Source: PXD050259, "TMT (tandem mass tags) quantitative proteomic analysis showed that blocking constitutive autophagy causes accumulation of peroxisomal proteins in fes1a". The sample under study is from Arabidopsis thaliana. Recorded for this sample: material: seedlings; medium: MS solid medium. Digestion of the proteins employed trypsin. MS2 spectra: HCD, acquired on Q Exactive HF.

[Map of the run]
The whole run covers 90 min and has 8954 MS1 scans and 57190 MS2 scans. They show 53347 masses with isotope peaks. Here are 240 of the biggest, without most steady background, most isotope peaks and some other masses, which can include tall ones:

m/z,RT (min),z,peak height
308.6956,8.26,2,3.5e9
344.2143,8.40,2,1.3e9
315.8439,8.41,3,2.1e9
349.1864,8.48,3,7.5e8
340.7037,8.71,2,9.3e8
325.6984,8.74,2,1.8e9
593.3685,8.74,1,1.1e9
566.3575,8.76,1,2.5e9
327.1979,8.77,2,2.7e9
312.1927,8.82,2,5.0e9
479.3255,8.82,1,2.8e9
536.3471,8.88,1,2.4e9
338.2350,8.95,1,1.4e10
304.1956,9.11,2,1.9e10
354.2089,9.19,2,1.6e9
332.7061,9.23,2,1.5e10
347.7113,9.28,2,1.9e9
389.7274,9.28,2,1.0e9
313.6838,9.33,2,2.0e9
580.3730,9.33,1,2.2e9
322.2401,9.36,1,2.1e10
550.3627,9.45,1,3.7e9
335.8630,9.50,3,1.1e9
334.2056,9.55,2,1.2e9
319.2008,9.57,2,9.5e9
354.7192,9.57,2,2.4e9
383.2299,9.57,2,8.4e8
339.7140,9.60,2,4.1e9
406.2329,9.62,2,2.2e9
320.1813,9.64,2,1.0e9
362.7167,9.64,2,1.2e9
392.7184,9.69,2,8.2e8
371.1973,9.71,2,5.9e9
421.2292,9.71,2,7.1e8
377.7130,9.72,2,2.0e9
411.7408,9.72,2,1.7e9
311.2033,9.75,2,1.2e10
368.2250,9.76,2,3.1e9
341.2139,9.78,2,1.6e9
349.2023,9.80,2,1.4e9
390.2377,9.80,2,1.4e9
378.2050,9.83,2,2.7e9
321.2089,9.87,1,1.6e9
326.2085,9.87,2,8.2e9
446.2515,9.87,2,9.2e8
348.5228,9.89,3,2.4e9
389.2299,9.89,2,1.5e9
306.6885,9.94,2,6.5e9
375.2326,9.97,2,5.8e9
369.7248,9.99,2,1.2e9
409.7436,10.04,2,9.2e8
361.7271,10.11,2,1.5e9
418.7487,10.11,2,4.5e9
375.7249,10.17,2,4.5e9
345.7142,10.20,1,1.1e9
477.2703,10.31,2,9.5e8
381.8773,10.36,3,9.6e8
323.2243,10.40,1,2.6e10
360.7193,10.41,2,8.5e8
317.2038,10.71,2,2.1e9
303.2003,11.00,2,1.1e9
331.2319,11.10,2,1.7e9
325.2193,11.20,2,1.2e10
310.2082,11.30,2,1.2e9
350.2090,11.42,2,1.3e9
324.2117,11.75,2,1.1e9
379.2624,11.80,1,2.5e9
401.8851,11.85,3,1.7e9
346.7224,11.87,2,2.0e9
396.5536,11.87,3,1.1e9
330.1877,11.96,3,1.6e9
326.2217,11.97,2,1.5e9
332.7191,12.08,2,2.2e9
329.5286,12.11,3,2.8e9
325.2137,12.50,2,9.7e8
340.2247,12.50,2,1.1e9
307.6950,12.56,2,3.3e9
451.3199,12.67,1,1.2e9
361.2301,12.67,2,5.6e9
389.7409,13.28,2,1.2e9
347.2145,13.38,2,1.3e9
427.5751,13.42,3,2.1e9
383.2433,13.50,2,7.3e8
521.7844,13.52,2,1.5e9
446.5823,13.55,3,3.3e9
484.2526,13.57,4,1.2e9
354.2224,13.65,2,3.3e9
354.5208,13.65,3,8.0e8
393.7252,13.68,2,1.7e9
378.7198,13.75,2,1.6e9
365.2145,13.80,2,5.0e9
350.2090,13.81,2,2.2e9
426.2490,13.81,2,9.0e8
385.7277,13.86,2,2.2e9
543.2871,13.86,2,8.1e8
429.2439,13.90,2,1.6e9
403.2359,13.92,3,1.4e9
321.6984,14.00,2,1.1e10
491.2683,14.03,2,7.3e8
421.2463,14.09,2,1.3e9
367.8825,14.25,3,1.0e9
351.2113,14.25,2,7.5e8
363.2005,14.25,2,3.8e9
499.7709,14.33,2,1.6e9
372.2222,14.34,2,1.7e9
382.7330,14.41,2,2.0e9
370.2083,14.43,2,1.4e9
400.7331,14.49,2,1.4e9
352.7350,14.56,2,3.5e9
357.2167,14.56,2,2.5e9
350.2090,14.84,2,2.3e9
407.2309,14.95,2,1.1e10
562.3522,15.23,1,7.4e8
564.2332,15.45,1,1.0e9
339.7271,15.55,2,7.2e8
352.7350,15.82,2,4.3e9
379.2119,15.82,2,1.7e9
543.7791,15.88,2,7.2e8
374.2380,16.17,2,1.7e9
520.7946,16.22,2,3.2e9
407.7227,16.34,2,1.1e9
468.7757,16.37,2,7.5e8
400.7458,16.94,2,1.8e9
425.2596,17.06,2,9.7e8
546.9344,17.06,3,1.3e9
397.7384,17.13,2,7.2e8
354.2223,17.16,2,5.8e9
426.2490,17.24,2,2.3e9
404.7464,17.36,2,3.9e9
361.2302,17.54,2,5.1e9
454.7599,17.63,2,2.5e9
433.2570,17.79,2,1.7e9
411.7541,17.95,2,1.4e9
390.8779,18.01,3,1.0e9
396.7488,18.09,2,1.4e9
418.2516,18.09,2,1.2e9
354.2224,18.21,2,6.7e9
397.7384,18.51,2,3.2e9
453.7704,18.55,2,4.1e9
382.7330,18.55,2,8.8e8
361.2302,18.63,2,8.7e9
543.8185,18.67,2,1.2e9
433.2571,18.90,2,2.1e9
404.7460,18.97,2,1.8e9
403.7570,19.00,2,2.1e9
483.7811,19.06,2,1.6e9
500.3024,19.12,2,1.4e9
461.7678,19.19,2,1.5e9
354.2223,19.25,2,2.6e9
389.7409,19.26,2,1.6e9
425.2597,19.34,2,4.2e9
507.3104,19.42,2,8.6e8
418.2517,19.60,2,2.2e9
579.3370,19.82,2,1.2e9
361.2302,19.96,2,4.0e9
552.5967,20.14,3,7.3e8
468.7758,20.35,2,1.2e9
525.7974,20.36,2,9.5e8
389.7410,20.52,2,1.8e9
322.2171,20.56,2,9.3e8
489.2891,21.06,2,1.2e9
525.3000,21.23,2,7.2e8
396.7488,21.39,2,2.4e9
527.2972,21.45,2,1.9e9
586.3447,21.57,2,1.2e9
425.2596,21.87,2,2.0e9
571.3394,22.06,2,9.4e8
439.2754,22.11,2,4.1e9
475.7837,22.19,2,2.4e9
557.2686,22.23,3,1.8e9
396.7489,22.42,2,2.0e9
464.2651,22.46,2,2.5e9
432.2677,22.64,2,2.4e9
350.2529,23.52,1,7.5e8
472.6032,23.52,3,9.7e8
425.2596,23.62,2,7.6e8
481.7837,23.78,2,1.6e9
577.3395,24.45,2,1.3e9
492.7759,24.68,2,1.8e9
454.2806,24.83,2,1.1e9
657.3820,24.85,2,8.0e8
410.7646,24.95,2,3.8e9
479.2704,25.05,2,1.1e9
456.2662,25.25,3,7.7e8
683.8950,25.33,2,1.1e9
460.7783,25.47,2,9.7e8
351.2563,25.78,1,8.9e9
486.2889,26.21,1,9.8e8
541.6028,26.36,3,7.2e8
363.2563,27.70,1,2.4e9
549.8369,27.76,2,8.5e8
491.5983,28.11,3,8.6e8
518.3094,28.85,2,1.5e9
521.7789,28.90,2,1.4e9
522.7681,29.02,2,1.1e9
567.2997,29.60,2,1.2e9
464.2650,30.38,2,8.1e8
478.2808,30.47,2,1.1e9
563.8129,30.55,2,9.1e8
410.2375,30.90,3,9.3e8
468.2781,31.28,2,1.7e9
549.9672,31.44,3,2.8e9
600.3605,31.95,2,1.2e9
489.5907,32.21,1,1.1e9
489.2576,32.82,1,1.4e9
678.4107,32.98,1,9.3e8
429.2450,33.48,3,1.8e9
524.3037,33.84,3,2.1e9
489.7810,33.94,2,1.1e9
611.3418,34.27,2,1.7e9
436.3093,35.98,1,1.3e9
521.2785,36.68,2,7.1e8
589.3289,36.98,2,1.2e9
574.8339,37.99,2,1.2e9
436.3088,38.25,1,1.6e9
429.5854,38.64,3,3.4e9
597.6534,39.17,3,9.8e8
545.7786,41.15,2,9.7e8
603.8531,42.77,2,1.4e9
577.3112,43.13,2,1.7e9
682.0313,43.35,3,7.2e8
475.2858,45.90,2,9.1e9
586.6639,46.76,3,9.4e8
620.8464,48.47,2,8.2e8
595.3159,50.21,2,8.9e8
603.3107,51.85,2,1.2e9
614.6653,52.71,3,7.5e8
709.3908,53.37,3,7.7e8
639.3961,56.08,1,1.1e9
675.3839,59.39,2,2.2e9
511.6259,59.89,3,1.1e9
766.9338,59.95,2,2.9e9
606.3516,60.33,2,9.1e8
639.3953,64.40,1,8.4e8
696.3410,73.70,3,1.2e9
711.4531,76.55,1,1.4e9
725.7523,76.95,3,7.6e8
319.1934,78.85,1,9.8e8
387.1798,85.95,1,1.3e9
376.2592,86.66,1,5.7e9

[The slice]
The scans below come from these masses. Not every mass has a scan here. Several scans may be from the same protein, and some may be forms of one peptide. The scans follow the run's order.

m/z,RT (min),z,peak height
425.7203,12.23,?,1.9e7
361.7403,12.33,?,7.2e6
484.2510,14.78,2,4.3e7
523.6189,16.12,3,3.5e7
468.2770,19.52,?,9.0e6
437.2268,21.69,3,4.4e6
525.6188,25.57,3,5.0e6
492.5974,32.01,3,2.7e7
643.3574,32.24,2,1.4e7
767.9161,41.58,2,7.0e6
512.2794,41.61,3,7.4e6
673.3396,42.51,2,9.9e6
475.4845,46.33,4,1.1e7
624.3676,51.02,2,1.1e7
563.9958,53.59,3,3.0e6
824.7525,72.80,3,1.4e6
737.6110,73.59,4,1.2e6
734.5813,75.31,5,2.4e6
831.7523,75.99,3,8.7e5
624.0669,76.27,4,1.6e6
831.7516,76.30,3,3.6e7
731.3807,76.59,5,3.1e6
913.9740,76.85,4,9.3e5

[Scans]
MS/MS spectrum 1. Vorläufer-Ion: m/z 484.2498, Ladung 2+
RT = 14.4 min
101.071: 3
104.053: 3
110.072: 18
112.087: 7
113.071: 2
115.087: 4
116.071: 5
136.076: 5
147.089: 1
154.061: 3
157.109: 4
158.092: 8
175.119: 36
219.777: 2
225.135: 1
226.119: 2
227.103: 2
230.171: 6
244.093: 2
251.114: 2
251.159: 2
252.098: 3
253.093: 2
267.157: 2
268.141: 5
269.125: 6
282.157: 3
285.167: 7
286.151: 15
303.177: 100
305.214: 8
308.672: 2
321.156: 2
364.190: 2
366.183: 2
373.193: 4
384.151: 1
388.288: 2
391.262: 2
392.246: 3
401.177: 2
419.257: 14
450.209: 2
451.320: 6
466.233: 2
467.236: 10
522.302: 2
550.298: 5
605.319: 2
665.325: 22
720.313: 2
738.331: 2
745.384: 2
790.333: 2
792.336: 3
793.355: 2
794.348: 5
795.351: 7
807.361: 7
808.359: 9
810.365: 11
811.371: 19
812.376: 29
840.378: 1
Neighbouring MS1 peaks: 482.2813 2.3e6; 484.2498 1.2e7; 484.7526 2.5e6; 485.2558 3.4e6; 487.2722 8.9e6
Fragment matches:
175.119	y_1 +R
419.257	b_2 +[TMTpro]-GG
605.319	b_4 +GE
157.109	y_1-H2O
158.092	y_1-NH3
391.262	a_2
104.053	immonium M
112.087	immonium R-NH3
305.214	intact tag
Proposed peptide: [TMTpro]-GGGEMGR
Estimated confidence: fairly confident, 90%

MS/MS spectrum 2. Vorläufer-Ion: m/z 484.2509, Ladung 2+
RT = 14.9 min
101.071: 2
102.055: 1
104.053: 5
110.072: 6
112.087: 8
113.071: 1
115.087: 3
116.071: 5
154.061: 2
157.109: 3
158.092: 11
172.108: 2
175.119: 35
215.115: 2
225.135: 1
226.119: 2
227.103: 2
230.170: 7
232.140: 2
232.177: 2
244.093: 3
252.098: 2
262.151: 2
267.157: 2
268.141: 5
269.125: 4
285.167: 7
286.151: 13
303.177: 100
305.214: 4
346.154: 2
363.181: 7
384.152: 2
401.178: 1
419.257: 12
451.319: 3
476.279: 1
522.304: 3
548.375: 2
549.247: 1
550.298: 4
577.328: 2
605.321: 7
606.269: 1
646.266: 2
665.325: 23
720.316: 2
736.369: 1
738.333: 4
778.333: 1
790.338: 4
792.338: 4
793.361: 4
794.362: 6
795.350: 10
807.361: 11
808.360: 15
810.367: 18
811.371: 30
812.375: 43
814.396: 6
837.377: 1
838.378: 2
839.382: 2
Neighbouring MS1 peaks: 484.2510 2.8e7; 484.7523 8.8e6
Same precursor as scan 1. Recurring here: scan 1's b_2, b_4 and y_1.
Fragment matches:
175.119	y_1 +R
232.140	y_2 +G
363.181	y_3 +M
549.247	y_5 +GE
606.269	y_6 +G
419.257	b_2 +[TMTpro]-GG
476.279	b_3 +G
605.321	b_4 +E
736.369	b_5 +M
157.109	y_1-H2O
158.092	y_1-NH3
215.115	y_2-NH3
346.154	y_3-NH3
577.328	a_4
102.055	immonium E
104.053	immonium M
112.087	immonium R-NH3
305.214	intact tag
Proposed peptide: [TMTpro]-GGGEMGR
Estimated confidence: confident, 99%

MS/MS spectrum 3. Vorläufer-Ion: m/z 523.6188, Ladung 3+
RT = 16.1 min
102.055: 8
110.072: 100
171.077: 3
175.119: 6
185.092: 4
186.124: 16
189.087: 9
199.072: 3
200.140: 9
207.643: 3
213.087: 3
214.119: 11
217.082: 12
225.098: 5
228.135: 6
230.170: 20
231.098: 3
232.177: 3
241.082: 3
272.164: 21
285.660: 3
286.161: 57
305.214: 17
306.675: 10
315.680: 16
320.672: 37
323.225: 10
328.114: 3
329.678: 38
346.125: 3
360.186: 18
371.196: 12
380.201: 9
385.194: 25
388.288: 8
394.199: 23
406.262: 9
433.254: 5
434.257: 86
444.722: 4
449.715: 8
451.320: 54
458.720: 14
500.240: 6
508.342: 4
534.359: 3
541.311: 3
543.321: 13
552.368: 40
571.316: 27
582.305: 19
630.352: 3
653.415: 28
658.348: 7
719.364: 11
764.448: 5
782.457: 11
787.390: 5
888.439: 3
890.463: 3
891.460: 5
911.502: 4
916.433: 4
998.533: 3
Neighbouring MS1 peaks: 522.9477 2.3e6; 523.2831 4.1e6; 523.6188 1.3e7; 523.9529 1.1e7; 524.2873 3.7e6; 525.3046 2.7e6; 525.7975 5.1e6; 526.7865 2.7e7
Fragment matches:
451.320	y_1 +K[TMTpro]
552.368	y_2 +T
653.415	y_3 +T
782.457	y_4 +E
911.502	y_5 +E
998.533	y_6 +S
434.257	b_1 +[TMTpro]-E
571.316	b_2 +H
286.161	b_2²⁺
658.348	b_3 +S
329.678	b_3²⁺
787.390	b_4 +E
394.199	b_4²⁺
916.433	b_5 +E
458.720	b_5²⁺
534.359	y_2-H2O
764.448	y_4-H2O
320.672	b_3-H2O²⁺
385.194	b_4-H2O²⁺
449.715	b_5-H2O²⁺
500.240	b_6-H2O²⁺
406.262	a_1
543.321	a_2
630.352	a_3
888.439	a_5
189.087	internal-SE-CO
199.072	internal-SE-H2O
213.087	internal-ET-H2O
217.082	internal-SE
225.098	internal-HS
231.098	internal-ET
328.114	internal-SEE-H2O
346.125	internal-SEE
102.055	immonium E
110.072	immonium H
305.214	intact tag
Proposed peptide: [TMTpro]-EHSEETTK[TMTpro]
Estimated confidence: confident, 99%

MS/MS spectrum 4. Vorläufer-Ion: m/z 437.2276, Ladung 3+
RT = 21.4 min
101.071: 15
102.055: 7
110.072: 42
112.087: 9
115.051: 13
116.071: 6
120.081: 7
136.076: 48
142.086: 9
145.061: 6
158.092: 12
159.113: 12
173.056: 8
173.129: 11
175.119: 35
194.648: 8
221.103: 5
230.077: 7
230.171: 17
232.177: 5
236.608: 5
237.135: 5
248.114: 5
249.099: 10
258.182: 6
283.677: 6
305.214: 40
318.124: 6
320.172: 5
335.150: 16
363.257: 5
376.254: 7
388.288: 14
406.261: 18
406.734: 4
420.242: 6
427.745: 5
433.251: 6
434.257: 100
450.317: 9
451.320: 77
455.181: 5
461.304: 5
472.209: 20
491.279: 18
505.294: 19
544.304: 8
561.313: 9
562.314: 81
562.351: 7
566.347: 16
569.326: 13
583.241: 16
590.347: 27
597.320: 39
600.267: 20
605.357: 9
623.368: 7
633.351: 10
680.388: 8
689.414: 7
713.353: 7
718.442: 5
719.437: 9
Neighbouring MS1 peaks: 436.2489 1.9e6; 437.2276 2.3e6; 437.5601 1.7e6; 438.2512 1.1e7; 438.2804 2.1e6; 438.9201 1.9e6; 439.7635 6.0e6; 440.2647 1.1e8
Fragment matches:
175.119	y_1 +R
335.150	y_2 +C[Carbamidomethyl]
472.209	y_3 +H
236.608	y_3²⁺
600.267	y_4 +Q
713.353	y_5 +I
434.257	b_1 +[TMTpro]-E
597.320	b_2 +Y
158.092	y_1-NH3
318.124	y_2-NH3
455.181	y_3-NH3
583.241	y_4-NH3
406.261	a_1
569.326	a_2
101.071	immonium Q
102.055	immonium E
110.072	immonium H
112.087	immonium R-NH3
136.076	immonium Y
305.214	intact tag
Proposed peptide: [TMTpro]-EYIQHC[Carbamidomethyl]R
Estimated confidence: confident, 99%

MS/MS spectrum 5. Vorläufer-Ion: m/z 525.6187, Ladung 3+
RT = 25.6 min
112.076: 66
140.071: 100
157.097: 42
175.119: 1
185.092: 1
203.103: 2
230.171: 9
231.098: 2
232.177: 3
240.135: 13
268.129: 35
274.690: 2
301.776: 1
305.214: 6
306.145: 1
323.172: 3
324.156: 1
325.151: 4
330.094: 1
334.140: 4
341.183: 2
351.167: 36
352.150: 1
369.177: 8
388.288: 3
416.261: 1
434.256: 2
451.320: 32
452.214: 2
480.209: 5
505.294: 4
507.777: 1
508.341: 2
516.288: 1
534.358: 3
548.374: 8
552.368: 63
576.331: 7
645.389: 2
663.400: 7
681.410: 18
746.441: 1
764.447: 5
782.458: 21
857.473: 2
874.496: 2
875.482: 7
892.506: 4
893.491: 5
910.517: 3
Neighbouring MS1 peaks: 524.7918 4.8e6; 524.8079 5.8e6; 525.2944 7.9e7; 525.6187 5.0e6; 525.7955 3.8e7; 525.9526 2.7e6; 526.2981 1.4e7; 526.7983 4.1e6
Fragment matches:
451.320	y_1 +K[TMTpro]
548.374	y_2 +P
274.690	y_2²⁺
663.400	y_3 +D
764.447	y_4 +T
434.256	b_1 +[TMTpro]-E
505.294	b_2 +A
576.331	b_3 +A
645.389	y_3-H2O
746.441	y_4-H2O
305.214	intact tag
Proposed peptide: [TMTpro]-EAAM[Oxidation]STDPK[TMTpro] with an M+1 precursor
Estimated confidence: fairly confident, 90%

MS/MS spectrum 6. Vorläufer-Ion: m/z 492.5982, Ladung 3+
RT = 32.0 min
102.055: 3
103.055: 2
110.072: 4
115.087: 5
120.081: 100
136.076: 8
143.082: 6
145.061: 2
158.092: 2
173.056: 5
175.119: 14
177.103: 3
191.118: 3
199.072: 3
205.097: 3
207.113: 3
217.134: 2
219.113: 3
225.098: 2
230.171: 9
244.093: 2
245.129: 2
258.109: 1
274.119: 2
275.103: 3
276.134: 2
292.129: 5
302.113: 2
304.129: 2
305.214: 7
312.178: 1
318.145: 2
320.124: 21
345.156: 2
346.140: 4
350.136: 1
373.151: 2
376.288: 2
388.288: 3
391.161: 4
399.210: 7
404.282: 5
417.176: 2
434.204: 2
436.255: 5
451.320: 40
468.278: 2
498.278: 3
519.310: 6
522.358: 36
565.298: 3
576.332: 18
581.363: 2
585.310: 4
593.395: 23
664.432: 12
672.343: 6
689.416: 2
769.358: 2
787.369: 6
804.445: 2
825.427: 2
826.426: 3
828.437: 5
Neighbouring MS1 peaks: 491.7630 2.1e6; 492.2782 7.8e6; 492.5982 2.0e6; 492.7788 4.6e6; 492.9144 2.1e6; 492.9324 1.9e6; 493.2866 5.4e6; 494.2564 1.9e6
Fragment matches:
175.119	y_1 +R
312.178	y_2 +H
399.210	y_3 +S
498.278	y_4 +V
585.310	y_5 +S
672.343	y_6 +S
787.369	y_7 +D
404.282	b_1 +[TMTpro]-V
519.310	b_2 +D
576.332	b_3 +G
689.416	b_4 +I
804.445	b_5 +D
158.092	y_1-NH3
769.358	y_7-H2O
376.288	a_1
110.072	immonium H
305.214	intact tag
Proposed peptide: [TMTpro]-VDGIDSSVSHR
Estimated confidence: confident, 99%

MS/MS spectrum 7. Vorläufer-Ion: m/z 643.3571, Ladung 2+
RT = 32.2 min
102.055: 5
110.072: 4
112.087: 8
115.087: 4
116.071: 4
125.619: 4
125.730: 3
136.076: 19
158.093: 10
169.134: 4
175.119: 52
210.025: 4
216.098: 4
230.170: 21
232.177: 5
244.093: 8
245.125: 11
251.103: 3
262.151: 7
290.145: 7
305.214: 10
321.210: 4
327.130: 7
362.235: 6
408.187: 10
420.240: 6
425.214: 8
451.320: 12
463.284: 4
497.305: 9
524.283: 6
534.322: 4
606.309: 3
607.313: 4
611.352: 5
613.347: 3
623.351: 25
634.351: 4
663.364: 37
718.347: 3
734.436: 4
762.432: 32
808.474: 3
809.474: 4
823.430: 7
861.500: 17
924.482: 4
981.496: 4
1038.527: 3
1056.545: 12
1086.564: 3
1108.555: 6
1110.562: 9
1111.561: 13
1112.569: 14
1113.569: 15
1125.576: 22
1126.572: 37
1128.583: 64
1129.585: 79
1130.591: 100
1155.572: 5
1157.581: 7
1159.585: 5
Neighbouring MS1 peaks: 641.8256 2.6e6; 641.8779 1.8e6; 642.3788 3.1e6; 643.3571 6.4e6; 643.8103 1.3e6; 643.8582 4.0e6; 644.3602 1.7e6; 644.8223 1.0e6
Fragment matches:
175.119	y_1 +R
262.151	y_2 +S
425.214	y_3 +Y
524.283	y_4 +V
623.351	y_5 +V
823.430	y_7 +AE
924.482	y_8 +T
362.235	b_1 +[TMTpro]-G
463.284	b_2 +T
534.322	b_3 +A
663.364	b_4 +E
762.432	b_5 +V
861.500	b_6 +V
158.093	y_1-NH3
245.125	y_2-NH3
408.187	y_3-NH3
734.436	a_5
634.351	precursor-H2O²⁺
102.055	immonium E
112.087	immonium R-NH3
136.076	immonium Y
305.214	intact tag
Proposed peptide: [TMTpro]-GTAEVVYSR
Estimated confidence: confident, 99%

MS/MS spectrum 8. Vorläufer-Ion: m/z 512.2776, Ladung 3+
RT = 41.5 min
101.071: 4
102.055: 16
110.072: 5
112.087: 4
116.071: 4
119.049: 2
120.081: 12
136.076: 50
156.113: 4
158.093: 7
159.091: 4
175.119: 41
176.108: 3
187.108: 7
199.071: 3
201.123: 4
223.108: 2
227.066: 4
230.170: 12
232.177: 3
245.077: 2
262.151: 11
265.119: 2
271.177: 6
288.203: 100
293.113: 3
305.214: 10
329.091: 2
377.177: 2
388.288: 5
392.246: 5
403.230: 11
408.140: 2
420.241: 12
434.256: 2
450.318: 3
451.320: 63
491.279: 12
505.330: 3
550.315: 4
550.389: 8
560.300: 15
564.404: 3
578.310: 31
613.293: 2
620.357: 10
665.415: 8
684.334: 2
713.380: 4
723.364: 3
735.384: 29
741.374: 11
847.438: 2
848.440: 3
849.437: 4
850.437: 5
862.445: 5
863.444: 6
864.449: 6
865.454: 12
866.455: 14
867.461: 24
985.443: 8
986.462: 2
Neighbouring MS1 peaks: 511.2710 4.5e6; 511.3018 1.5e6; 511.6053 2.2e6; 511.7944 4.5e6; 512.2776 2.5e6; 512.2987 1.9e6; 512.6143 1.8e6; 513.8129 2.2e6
Fragment matches:
451.320	y_1 +K[TMTpro]
550.389	y_2 +V
665.415	y_3 +D
420.241	b_1 +[TMTpro]-D
491.279	b_2 +A
578.310	b_3 +S
741.374	b_4 +Y
985.443	b_6 +ED
560.300	b_3-H2O
723.364	b_4-H2O
392.246	a_1
550.315	a_3
713.380	a_4
408.140	internal-YED
102.055	immonium E
136.076	immonium Y
305.214	intact tag
Proposed peptide: [TMTpro]-DASYEDVK[TMTpro]
Estimated confidence: confident, 99%

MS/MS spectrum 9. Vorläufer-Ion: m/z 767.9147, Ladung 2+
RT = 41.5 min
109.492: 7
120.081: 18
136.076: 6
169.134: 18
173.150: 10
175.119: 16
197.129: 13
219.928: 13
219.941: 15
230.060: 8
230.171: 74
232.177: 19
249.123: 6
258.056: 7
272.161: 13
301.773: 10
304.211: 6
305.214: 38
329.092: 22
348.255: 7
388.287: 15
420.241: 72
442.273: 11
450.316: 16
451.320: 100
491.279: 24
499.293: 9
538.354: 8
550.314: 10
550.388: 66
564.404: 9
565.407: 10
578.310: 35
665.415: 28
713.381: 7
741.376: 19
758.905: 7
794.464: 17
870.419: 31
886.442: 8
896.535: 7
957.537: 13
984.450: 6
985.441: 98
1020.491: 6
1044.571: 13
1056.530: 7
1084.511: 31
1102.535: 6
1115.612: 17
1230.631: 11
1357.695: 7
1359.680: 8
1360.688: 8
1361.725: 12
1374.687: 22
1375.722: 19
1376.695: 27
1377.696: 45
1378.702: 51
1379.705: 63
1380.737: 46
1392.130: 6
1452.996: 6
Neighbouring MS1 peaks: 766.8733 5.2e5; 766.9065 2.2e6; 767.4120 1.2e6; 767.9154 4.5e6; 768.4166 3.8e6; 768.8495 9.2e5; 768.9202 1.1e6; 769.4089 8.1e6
Same neutral mass as scan 8, at another charge and at about the same time. The peaks in common include that scan's b_1, b_2, b_3, b_4, b_6, y_1, y_2 and y_3.
Fragment matches:
451.320	y_1 +K[TMTpro]
550.388	y_2 +V
665.415	y_3 +D
794.464	y_4 +E
420.241	b_1 +[TMTpro]-D
491.279	b_2 +A
578.310	b_3 +S
741.376	b_4 +Y
870.419	b_5 +E
985.441	b_6 +D
1084.511	b_7 +V
550.314	a_3
713.381	a_4
758.905	precursor-H2O²⁺
136.076	immonium Y
305.214	intact tag
Proposed peptide: [TMTpro]-DASYEDVK[TMTpro]
Estimated confidence: confident, 99%

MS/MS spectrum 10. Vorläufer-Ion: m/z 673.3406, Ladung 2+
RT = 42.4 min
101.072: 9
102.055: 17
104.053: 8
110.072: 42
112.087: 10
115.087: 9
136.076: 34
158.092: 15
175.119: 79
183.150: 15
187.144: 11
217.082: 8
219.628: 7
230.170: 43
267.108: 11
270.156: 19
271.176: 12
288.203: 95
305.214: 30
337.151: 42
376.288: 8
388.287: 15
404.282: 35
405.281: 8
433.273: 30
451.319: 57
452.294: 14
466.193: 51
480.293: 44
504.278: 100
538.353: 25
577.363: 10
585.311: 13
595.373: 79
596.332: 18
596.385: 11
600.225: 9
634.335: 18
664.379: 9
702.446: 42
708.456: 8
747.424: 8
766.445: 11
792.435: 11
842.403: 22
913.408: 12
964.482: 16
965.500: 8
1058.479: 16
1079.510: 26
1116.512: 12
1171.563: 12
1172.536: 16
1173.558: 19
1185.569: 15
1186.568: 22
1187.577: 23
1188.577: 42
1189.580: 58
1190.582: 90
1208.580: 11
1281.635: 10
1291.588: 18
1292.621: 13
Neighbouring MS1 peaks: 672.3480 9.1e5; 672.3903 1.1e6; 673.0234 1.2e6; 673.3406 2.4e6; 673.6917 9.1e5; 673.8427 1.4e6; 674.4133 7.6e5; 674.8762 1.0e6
Fragment matches:
175.119	y_1 +R
288.203	y_2 +I
504.278	y_4 +SE
913.408	y_7 +YMD
433.273	b_1 +[TMTpro]-Q
596.332	b_2 +Y
842.403	b_4 +MD
1058.479	b_6 +SE
1171.563	b_7 +I
158.092	y_1-NH3
271.176	y_2-NH3
405.281	a_1
101.072	immonium Q
102.055	immonium E
104.053	immonium M
112.087	immonium R-NH3
136.076	immonium Y
305.214	intact tag
Proposed peptide: [TMTpro]-QYMDSEIR
Estimated confidence: confident, 98%

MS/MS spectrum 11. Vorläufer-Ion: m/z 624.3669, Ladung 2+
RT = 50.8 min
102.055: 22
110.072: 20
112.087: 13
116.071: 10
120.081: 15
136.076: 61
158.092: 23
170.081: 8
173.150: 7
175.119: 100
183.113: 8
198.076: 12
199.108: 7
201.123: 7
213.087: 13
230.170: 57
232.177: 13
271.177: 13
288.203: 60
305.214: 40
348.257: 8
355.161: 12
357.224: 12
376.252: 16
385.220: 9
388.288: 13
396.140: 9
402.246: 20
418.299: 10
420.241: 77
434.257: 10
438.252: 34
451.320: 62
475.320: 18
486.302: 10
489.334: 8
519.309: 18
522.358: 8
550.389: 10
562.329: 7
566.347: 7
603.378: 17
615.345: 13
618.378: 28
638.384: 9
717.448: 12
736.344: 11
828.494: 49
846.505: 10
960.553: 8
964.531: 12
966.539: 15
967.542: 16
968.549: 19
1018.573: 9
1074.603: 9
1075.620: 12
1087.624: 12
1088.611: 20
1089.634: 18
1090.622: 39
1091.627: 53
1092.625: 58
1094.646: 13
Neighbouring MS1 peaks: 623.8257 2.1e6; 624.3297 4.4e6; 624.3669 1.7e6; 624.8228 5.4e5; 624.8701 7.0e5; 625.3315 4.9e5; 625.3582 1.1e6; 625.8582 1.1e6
Fragment matches:
175.119	y_1 +R
288.203	y_2 +L
402.246	y_3 +N
828.494	y_7
420.241	b_1 +[TMTpro]-D
519.309	b_2 +V
618.378	b_3 +V
717.448	b_4 +V
158.092	y_1-NH3
271.177	y_2-NH3
385.220	y_3-NH3
102.055	immonium E
112.087	immonium R-NH3
305.214	intact tag
Proposed peptide: [TMTpro]-DVVVENLR
Estimated confidence: confident, 99%

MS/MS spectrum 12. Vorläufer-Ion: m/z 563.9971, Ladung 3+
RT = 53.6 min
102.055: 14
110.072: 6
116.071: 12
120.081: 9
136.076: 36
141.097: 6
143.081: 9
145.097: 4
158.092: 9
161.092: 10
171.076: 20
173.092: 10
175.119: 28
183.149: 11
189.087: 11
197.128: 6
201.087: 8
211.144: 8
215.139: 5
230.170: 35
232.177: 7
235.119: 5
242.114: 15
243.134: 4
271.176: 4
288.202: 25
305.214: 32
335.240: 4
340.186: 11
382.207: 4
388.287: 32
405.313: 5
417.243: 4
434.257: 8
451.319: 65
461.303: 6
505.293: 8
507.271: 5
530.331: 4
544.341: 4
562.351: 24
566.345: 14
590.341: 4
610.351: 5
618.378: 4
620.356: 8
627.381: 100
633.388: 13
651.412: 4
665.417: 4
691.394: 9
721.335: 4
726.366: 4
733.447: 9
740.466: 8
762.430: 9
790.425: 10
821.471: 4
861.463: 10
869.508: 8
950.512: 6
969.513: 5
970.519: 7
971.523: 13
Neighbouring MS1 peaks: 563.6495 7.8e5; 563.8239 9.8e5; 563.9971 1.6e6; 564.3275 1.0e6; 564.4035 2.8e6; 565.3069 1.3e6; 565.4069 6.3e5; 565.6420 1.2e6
Fragment matches:
175.119	y_1 +R
288.202	y_2 +L
417.243	y_3 +E
530.331	y_4 +I
627.381	y_5 +P
740.466	y_6 +I
869.508	y_7 +E
651.412	y_8²⁺ +K[TMTpro]
189.087	b_2 +ST
821.471	b_5 +AEK[TMTpro]
950.512	b_6 +E
158.092	y_1-NH3
271.176	y_2-NH3
610.351	y_5-NH3
171.076	b_2-H2O
242.114	b_3-H2O
161.092	a_2
340.186	internal-EIP
633.388	internal-AEK[TMTpro]
691.394	internal-EK[TMTpro]E
762.430	internal-AEK[TMTpro]E
102.055	immonium E
305.214	intact tag
Proposed peptide: STAEK[TMTpro]EIPIELR
Estimated confidence: confident, 99%

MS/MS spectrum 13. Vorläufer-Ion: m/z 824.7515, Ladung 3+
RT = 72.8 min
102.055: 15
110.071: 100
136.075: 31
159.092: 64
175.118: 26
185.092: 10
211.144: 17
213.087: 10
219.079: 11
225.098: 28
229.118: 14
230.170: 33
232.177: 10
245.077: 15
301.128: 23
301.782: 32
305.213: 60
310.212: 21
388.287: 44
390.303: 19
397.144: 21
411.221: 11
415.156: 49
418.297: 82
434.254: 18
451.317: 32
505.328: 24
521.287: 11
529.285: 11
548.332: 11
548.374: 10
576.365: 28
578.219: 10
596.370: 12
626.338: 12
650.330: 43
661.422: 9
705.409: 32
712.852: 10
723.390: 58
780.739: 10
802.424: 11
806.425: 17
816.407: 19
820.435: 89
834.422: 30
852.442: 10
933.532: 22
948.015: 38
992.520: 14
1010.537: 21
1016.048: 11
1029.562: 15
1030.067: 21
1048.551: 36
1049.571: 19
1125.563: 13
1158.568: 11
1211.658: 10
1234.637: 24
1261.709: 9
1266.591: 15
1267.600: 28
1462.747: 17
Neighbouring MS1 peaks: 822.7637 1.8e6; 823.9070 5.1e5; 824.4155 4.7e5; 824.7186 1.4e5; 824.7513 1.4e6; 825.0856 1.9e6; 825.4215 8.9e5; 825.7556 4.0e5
Fragment matches:
415.156	y_4
578.219	y_5 +Y
1010.537	y_6 +K[TMTpro]
1125.563	y_7 +D
712.852	y_10²⁺ +ADL
418.297	b_1 +[TMTpro]-I
505.328	b_2 +S
576.365	b_3 +A
705.409	b_4 +E
820.435	b_5 +D
933.532	b_6 +L
1048.551	b_7 +D
948.015	b_12²⁺
1029.562	b_13²⁺ +Y
397.144	y_4-H2O
992.520	y_6-H2O
802.424	b_5-H2O
390.303	a_1
548.374	a_3
225.098	internal-HS
229.118	internal-DL
245.077	internal-ED
301.128	internal-YH
548.332	internal-DK[TMTpro]
596.370	internal-K[TMTpro]Y
661.422	internal-LDK[TMTpro]
102.055	immonium E
110.071	immonium H
136.075	immonium Y
305.213	intact tag
1030.067	b_13²⁺ 13C
Proposed peptide: [TMTpro]-ISAEDLDADLDK[TMTpro]YHSGD
Estimated confidence: confident, 99%

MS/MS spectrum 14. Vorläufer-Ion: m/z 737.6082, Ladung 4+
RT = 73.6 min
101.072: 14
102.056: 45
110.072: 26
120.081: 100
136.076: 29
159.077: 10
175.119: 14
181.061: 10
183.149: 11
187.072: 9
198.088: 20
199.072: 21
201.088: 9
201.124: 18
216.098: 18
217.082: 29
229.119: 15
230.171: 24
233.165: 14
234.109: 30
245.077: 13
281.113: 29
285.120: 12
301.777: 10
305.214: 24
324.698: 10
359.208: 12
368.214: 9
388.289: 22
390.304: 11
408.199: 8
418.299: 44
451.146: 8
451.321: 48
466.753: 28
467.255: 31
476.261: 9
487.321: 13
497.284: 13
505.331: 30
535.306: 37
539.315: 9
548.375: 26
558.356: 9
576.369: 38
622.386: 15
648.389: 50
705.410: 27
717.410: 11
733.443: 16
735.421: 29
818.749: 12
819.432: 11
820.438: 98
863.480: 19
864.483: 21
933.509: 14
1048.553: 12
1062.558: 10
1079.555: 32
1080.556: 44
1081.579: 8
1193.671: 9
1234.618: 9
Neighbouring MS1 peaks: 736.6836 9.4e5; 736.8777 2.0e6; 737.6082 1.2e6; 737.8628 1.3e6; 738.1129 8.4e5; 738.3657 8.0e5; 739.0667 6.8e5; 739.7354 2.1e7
Against scan 13, the neutral mass is about 475.17 Da heavier. Recurring here: scan 13's b_1, b_2, b_3, b_4, b_5 and b_7.
Fragment matches:
234.109	y_2 +TN
418.299	b_1 +[TMTpro]-I
505.331	b_2 +S
576.369	b_3 +A
705.410	b_4 +E
820.438	b_5 +D
1048.553	b_7 +LD
1234.618	b_9 +AD
818.749	b_17³⁺
216.098	y_2-H2O
217.082	y_2-NH3
487.321	b_2-H2O
558.356	b_3-H2O
390.304	a_1
548.375	a_3
102.056	immonium E
110.072	immonium H
136.076	immonium Y
305.214	intact tag
Proposed peptide: [TMTpro]-ISAEDLDADLDK[TMTpro]YHSGDMETN
Estimated confidence: confident, 99%

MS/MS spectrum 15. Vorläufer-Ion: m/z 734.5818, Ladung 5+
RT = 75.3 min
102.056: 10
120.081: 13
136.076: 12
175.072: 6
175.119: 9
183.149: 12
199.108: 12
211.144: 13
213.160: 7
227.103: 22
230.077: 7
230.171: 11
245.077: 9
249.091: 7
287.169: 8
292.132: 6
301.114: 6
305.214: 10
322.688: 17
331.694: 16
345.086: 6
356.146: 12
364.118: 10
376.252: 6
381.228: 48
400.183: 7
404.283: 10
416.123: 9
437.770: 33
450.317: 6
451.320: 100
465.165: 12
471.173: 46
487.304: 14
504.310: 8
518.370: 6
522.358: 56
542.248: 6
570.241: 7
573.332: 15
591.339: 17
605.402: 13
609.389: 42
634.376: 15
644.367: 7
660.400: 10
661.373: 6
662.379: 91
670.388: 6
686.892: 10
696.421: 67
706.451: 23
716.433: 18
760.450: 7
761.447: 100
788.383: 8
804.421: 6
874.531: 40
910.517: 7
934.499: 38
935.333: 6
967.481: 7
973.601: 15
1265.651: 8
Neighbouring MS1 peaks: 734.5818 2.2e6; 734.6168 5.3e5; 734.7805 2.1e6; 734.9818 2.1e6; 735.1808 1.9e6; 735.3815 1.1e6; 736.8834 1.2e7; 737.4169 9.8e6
Fragment matches:
451.320	y_1 +K[TMTpro]
522.358	y_2 +A
609.389	y_3 +S
696.421	y_4 +S
910.517	y_6 +DV
1265.651	y_9 +PEE
376.252	b_1 +[TMTpro]-A
504.310	b_3 +GA
591.339	b_4 +S
662.379	b_5 +A
761.447	b_6 +V
874.531	b_7 +L
973.601	b_8 +V
573.332	b_4-H2O
644.367	b_5-H2O
175.072	internal-SS
183.149	internal-PL-CO
199.108	internal-TP
211.144	internal-PL
213.160	internal-VL
227.103	internal-EP
230.077	internal-DN
245.077	internal-DE
249.091	internal-TM[Oxidation]
301.114	internal-ADN
356.146	internal-PEE
364.118	internal-TM[Oxidation]D
400.183	internal-VADN
465.165	internal-TM[Oxidation]DT
471.173	internal-PEED
570.241	internal-PEEDV
102.056	immonium E
305.214	intact tag
Proposed peptide: [TMTpro]-AGASAVLVADNVDEPLITM[Oxidation]DTPEEDVSSAK[TMTpro]
Estimated confidence: fairly confident, 90%

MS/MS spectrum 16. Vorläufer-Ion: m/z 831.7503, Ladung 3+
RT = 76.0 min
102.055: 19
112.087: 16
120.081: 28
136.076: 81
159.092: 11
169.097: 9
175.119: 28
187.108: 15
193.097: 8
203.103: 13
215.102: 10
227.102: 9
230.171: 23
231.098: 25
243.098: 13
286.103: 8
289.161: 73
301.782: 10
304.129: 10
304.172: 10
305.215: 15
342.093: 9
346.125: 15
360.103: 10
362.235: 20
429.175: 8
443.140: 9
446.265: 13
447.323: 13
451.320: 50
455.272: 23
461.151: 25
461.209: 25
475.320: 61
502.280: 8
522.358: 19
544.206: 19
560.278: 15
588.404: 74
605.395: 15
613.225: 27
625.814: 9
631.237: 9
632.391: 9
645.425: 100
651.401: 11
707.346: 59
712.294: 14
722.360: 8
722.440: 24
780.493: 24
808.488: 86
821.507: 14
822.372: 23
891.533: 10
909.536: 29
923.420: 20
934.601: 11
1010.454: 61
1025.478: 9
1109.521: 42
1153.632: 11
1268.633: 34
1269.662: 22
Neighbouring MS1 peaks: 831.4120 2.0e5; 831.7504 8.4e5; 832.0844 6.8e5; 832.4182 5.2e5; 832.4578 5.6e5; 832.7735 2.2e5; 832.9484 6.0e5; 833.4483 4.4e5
Fragment matches:
175.119	y_1 +R
923.420	y_8
1010.454	y_9 +S
1109.521	y_10 +V
362.235	b_1 +[TMTpro]-G
475.320	b_2 +I
588.404	b_3 +L
645.425	b_4 +G
808.488	b_5 +Y
909.536	b_6 +T
891.533	b_6-H2O
447.323	a_2
780.493	a_5
169.097	internal-VS-H2O
187.108	internal-VS
203.103	internal-TE-CO
215.102	internal-DV
231.098	internal-TE
102.055	immonium E
112.087	immonium R-NH3
120.081	immonium F
136.076	immonium Y
305.215	intact tag
Proposed peptide: [TMTpro]-GILGYTEEDVVSNDFLGDSR with an M+3 precursor
Estimated confidence: confident, 99%

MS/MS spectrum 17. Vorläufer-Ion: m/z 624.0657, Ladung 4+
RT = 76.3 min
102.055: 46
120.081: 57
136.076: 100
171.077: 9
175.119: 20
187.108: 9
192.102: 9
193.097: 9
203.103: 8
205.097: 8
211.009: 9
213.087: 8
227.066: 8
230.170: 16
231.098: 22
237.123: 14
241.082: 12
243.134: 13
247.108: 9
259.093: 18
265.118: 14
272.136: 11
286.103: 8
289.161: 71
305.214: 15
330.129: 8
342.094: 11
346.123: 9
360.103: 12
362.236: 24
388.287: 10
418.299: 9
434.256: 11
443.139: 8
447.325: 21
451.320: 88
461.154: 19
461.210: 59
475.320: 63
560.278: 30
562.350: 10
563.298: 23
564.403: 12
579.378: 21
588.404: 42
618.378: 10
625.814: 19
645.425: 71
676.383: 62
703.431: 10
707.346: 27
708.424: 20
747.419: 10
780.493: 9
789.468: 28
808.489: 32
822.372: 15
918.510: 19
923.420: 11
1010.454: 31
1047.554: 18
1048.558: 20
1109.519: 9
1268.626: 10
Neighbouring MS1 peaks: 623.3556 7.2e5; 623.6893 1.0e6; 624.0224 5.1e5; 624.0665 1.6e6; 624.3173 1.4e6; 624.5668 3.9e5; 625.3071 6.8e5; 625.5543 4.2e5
Fragment matches:
175.119	y_1 +R
923.420	y_8
1010.454	y_9 +S
1109.519	y_10 +V
362.236	b_1 +[TMTpro]-G
475.320	b_2 +I
588.404	b_3 +L
645.425	b_4 +G
808.489	b_5 +Y
447.325	a_2
780.493	a_5
102.055	immonium E
120.081	immonium F
136.076	immonium Y
305.214	intact tag
Proposed peptide: [TMTpro]-GILGYTEEDVVSNDFLGDSR with an M+3 precursor
Estimated confidence: fairly confident, 90%

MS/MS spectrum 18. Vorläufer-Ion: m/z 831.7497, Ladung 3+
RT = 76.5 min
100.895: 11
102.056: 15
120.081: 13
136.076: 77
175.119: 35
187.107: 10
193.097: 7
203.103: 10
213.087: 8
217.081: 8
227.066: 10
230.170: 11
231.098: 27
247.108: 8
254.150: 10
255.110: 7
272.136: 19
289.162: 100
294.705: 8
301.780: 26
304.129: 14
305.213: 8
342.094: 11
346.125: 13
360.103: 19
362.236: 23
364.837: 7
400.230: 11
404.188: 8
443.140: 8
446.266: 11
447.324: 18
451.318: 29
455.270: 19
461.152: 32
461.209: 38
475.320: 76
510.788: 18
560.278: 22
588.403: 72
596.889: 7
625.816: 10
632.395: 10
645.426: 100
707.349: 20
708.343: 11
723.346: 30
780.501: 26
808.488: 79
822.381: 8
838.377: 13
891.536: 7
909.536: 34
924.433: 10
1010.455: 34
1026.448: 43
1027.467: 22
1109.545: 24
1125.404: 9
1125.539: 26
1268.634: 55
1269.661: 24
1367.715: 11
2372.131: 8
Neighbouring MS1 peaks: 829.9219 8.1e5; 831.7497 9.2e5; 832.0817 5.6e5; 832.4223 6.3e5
Fragment matches:
175.119	y_1 +R
1010.455	y_9
362.236	b_1 +[TMTpro]-G
475.320	b_2 +I
588.403	b_3 +L
645.426	b_4 +G
808.488	b_5 +Y
909.536	b_6 +T
447.324	a_2
102.056	immonium E
120.081	immonium F
136.076	immonium Y
305.213	intact tag
Proposed peptide: [TMTpro]-GILGYTEEDVVSNDFLGDSR with an M+3 precursor
Estimated confidence: fairly confident, 90%

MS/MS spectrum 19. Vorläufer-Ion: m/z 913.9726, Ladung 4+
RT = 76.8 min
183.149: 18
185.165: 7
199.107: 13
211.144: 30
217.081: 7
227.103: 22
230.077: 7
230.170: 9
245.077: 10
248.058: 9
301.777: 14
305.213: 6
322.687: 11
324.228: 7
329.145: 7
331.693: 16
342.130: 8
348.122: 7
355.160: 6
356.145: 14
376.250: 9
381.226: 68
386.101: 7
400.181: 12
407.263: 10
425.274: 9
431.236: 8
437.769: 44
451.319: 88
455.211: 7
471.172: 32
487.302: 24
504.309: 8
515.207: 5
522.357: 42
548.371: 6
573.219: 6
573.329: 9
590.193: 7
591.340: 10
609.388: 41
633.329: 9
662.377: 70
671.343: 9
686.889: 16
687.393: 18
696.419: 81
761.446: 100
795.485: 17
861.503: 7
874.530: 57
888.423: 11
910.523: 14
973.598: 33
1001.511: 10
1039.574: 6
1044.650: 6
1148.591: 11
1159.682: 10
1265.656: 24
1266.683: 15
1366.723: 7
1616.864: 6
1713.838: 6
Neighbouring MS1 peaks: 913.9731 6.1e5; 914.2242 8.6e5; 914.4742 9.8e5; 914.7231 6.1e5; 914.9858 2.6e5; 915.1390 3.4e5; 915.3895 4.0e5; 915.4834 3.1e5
Against scan 15, this peptide measures about 16.01 Da lighter. The peaks in common include scan 15's b_7, b_8, y_1, y_2, y_3, y_4, y_6 and y_9.
Fragment matches:
451.319	y_1 +K[TMTpro]
522.357	y_2 +A
609.388	y_3 +S
696.419	y_4 +S
795.485	y_5 +V
910.523	y_6 +D
1265.656	y_9 +PEE
633.329	y_9²⁺
376.250	b_1 +[TMTpro]-A
504.309	b_3 +GA
591.340	b_4 +S
662.377	b_5 +A
761.446	b_6 +V
874.530	b_7 +L
973.598	b_8 +V
573.329	b_4-H2O
183.149	internal-PL-CO
199.107	internal-TP
211.144	internal-PL
217.081	internal-DT
227.103	internal-EP
230.077	internal-DN
245.077	internal-DE
324.228	internal-PLI
329.145	internal-DNV
342.130	internal-DEP
348.122	internal-TMD
356.145	internal-PEE
400.181	internal-VADN
425.274	internal-PLIT
455.211	internal-DEPL
471.172	internal-PEED
671.343	internal-PLITMD
305.213	intact tag
Proposed peptide: [TMTpro]-AGASAVLVADNVDEPLITMDTPEEDVSSAK[TMTpro]
Estimated confidence: confident, 99%

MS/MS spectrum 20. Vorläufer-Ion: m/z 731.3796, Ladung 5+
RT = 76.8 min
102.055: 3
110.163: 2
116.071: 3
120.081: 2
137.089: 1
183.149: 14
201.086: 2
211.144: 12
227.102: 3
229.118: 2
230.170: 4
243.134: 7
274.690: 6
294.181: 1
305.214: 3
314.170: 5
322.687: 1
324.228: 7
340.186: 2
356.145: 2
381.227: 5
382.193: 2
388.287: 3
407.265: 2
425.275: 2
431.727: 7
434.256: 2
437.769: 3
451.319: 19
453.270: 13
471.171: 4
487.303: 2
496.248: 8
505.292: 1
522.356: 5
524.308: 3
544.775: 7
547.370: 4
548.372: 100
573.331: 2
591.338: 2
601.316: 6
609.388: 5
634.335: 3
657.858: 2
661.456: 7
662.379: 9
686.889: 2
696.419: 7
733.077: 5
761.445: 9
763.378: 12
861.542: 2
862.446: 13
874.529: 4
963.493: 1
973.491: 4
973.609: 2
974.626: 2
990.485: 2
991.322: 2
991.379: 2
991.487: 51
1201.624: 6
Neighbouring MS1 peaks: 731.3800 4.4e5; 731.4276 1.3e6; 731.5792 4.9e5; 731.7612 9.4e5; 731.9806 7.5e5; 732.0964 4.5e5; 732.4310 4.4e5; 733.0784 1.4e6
Same neutral mass as scan 19, in a different charge state and at about the same time. Shared peaks include that scan's b_4, b_5, b_6, b_7, y_1, y_2, y_3 and y_4.
Fragment matches:
451.319	y_1 +K[TMTpro]
522.356	y_2 +A
609.388	y_3 +S
696.419	y_4 +S
591.338	b_4
662.379	b_5 +A
761.445	b_6 +V
874.529	b_7 +L
573.331	b_4-H2O
102.055	immonium E
305.214	intact tag
Proposed peptide: [TMTpro]-AGASAVLVADNVDEPLITMDTPEEDVSSAK[TMTpro]
Estimated confidence: fairly confident, 90%

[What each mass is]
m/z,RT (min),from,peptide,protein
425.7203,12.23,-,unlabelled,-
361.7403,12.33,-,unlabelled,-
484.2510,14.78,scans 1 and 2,[TMTpro]-GGGEMGR,Prolyl endopeptidase (A0A5S9WNP3)
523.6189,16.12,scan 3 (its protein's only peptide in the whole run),[TMTpro]-EHSEETTK[TMTpro],HSP70-14 (rests on one peptide)
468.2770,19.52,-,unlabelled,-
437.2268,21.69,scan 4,[TMTpro]-EYIQHC[Carbamidomethyl]R,Prolyl endopeptidase (A0A5S9WNP3)
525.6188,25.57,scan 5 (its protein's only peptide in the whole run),[TMTpro]-EAAM[Oxidation]STDPK[TMTpro] with an M+1 precursor,HSP70-14 (rests on one peptide)
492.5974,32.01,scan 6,[TMTpro]-VDGIDSSVSHR,Prolyl endopeptidase (A0A5S9WNP3)
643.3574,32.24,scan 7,[TMTpro]-GTAEVVYSR,ALY1
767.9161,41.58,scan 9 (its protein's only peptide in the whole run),[TMTpro]-DASYEDVK[TMTpro],GAPCP2 (rests on one peptide)
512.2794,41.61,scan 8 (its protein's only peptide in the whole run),[TMTpro]-DASYEDVK[TMTpro],GAPCP2 (rests on one peptide)
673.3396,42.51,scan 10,[TMTpro]-QYMDSEIR,VSR3 (or a close relative)
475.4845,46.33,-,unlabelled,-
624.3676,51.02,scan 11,[TMTpro]-DVVVENLR,VSR3 (or a close relative)
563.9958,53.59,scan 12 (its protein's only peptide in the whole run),STAEK[TMTpro]EIPIELR,3-hydroxyacyl-[acyl-carrier-protein] dehydratase (Q9LX13) (rests on one peptide)
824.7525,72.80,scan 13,[TMTpro]-ISAEDLDADLDK[TMTpro]YHSGD,ALY1
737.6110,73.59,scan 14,[TMTpro]-ISAEDLDADLDK[TMTpro]YHSGDMETN,ALY1
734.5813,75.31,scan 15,[TMTpro]-AGASAVLVADNVDEPLITM[Oxidation]DTPEEDVSSAK[TMTpro],VSR3 (or a close relative)
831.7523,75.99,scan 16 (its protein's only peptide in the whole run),[TMTpro]-GILGYTEEDVVSNDFLGDSR with an M+3 precursor,GAPCP2 (rests on one peptide)
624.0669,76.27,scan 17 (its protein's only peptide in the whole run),[TMTpro]-GILGYTEEDVVSNDFLGDSR with an M+3 precursor,GAPCP2 (rests on one peptide)
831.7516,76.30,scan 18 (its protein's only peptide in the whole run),[TMTpro]-GILGYTEEDVVSNDFLGDSR with an M+3 precursor,GAPCP2 (rests on one peptide)
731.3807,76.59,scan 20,[TMTpro]-AGASAVLVADNVDEPLITMDTPEEDVSSAK[TMTpro],VSR3 (or a close relative)
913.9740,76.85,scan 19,[TMTpro]-AGASAVLVADNVDEPLITMDTPEEDVSSAK[TMTpro],VSR3 (or a close relative)

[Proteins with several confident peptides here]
- Scans 1, 2, 4 and 6: 3 peptides of Prolyl endopeptidase (C24_LOCUS4033, A0A5S9WNP3). These scans cover residues 186-192, 372-382 and 598-604 of its 797 residues.
- Scans 3 and 5: 2 peptides of Heat shock 70 kDa protein 14 (HSP70-14, Q9S7C0). These scans cover residues 512-519 and 716-724 of its 831 residues.
- Scans 7, 13 and 14: 3 peptides of THO complex subunit 4A (ALY1, Q8L773). These scans cover residues 129-137 and 224-244 of its 244 residues.
- Scans 8, 9, 16, 17 and 18: 2 peptides of Glyceraldehyde-3-phosphate dehydrogenase GAPCP2, chloroplastic (GAPCP2, Q5E924). These scans cover residues 334-341 and 354-373 of its 420 residues.
- Scans 10, 11, 15, 19 and 20: 3 peptides of Vacuolar-sorting receptor 3 (VSR3, O80977). These scans cover residues 115-144, 278-285 and 597-604 of its 628 residues. Each could also come from a close relative.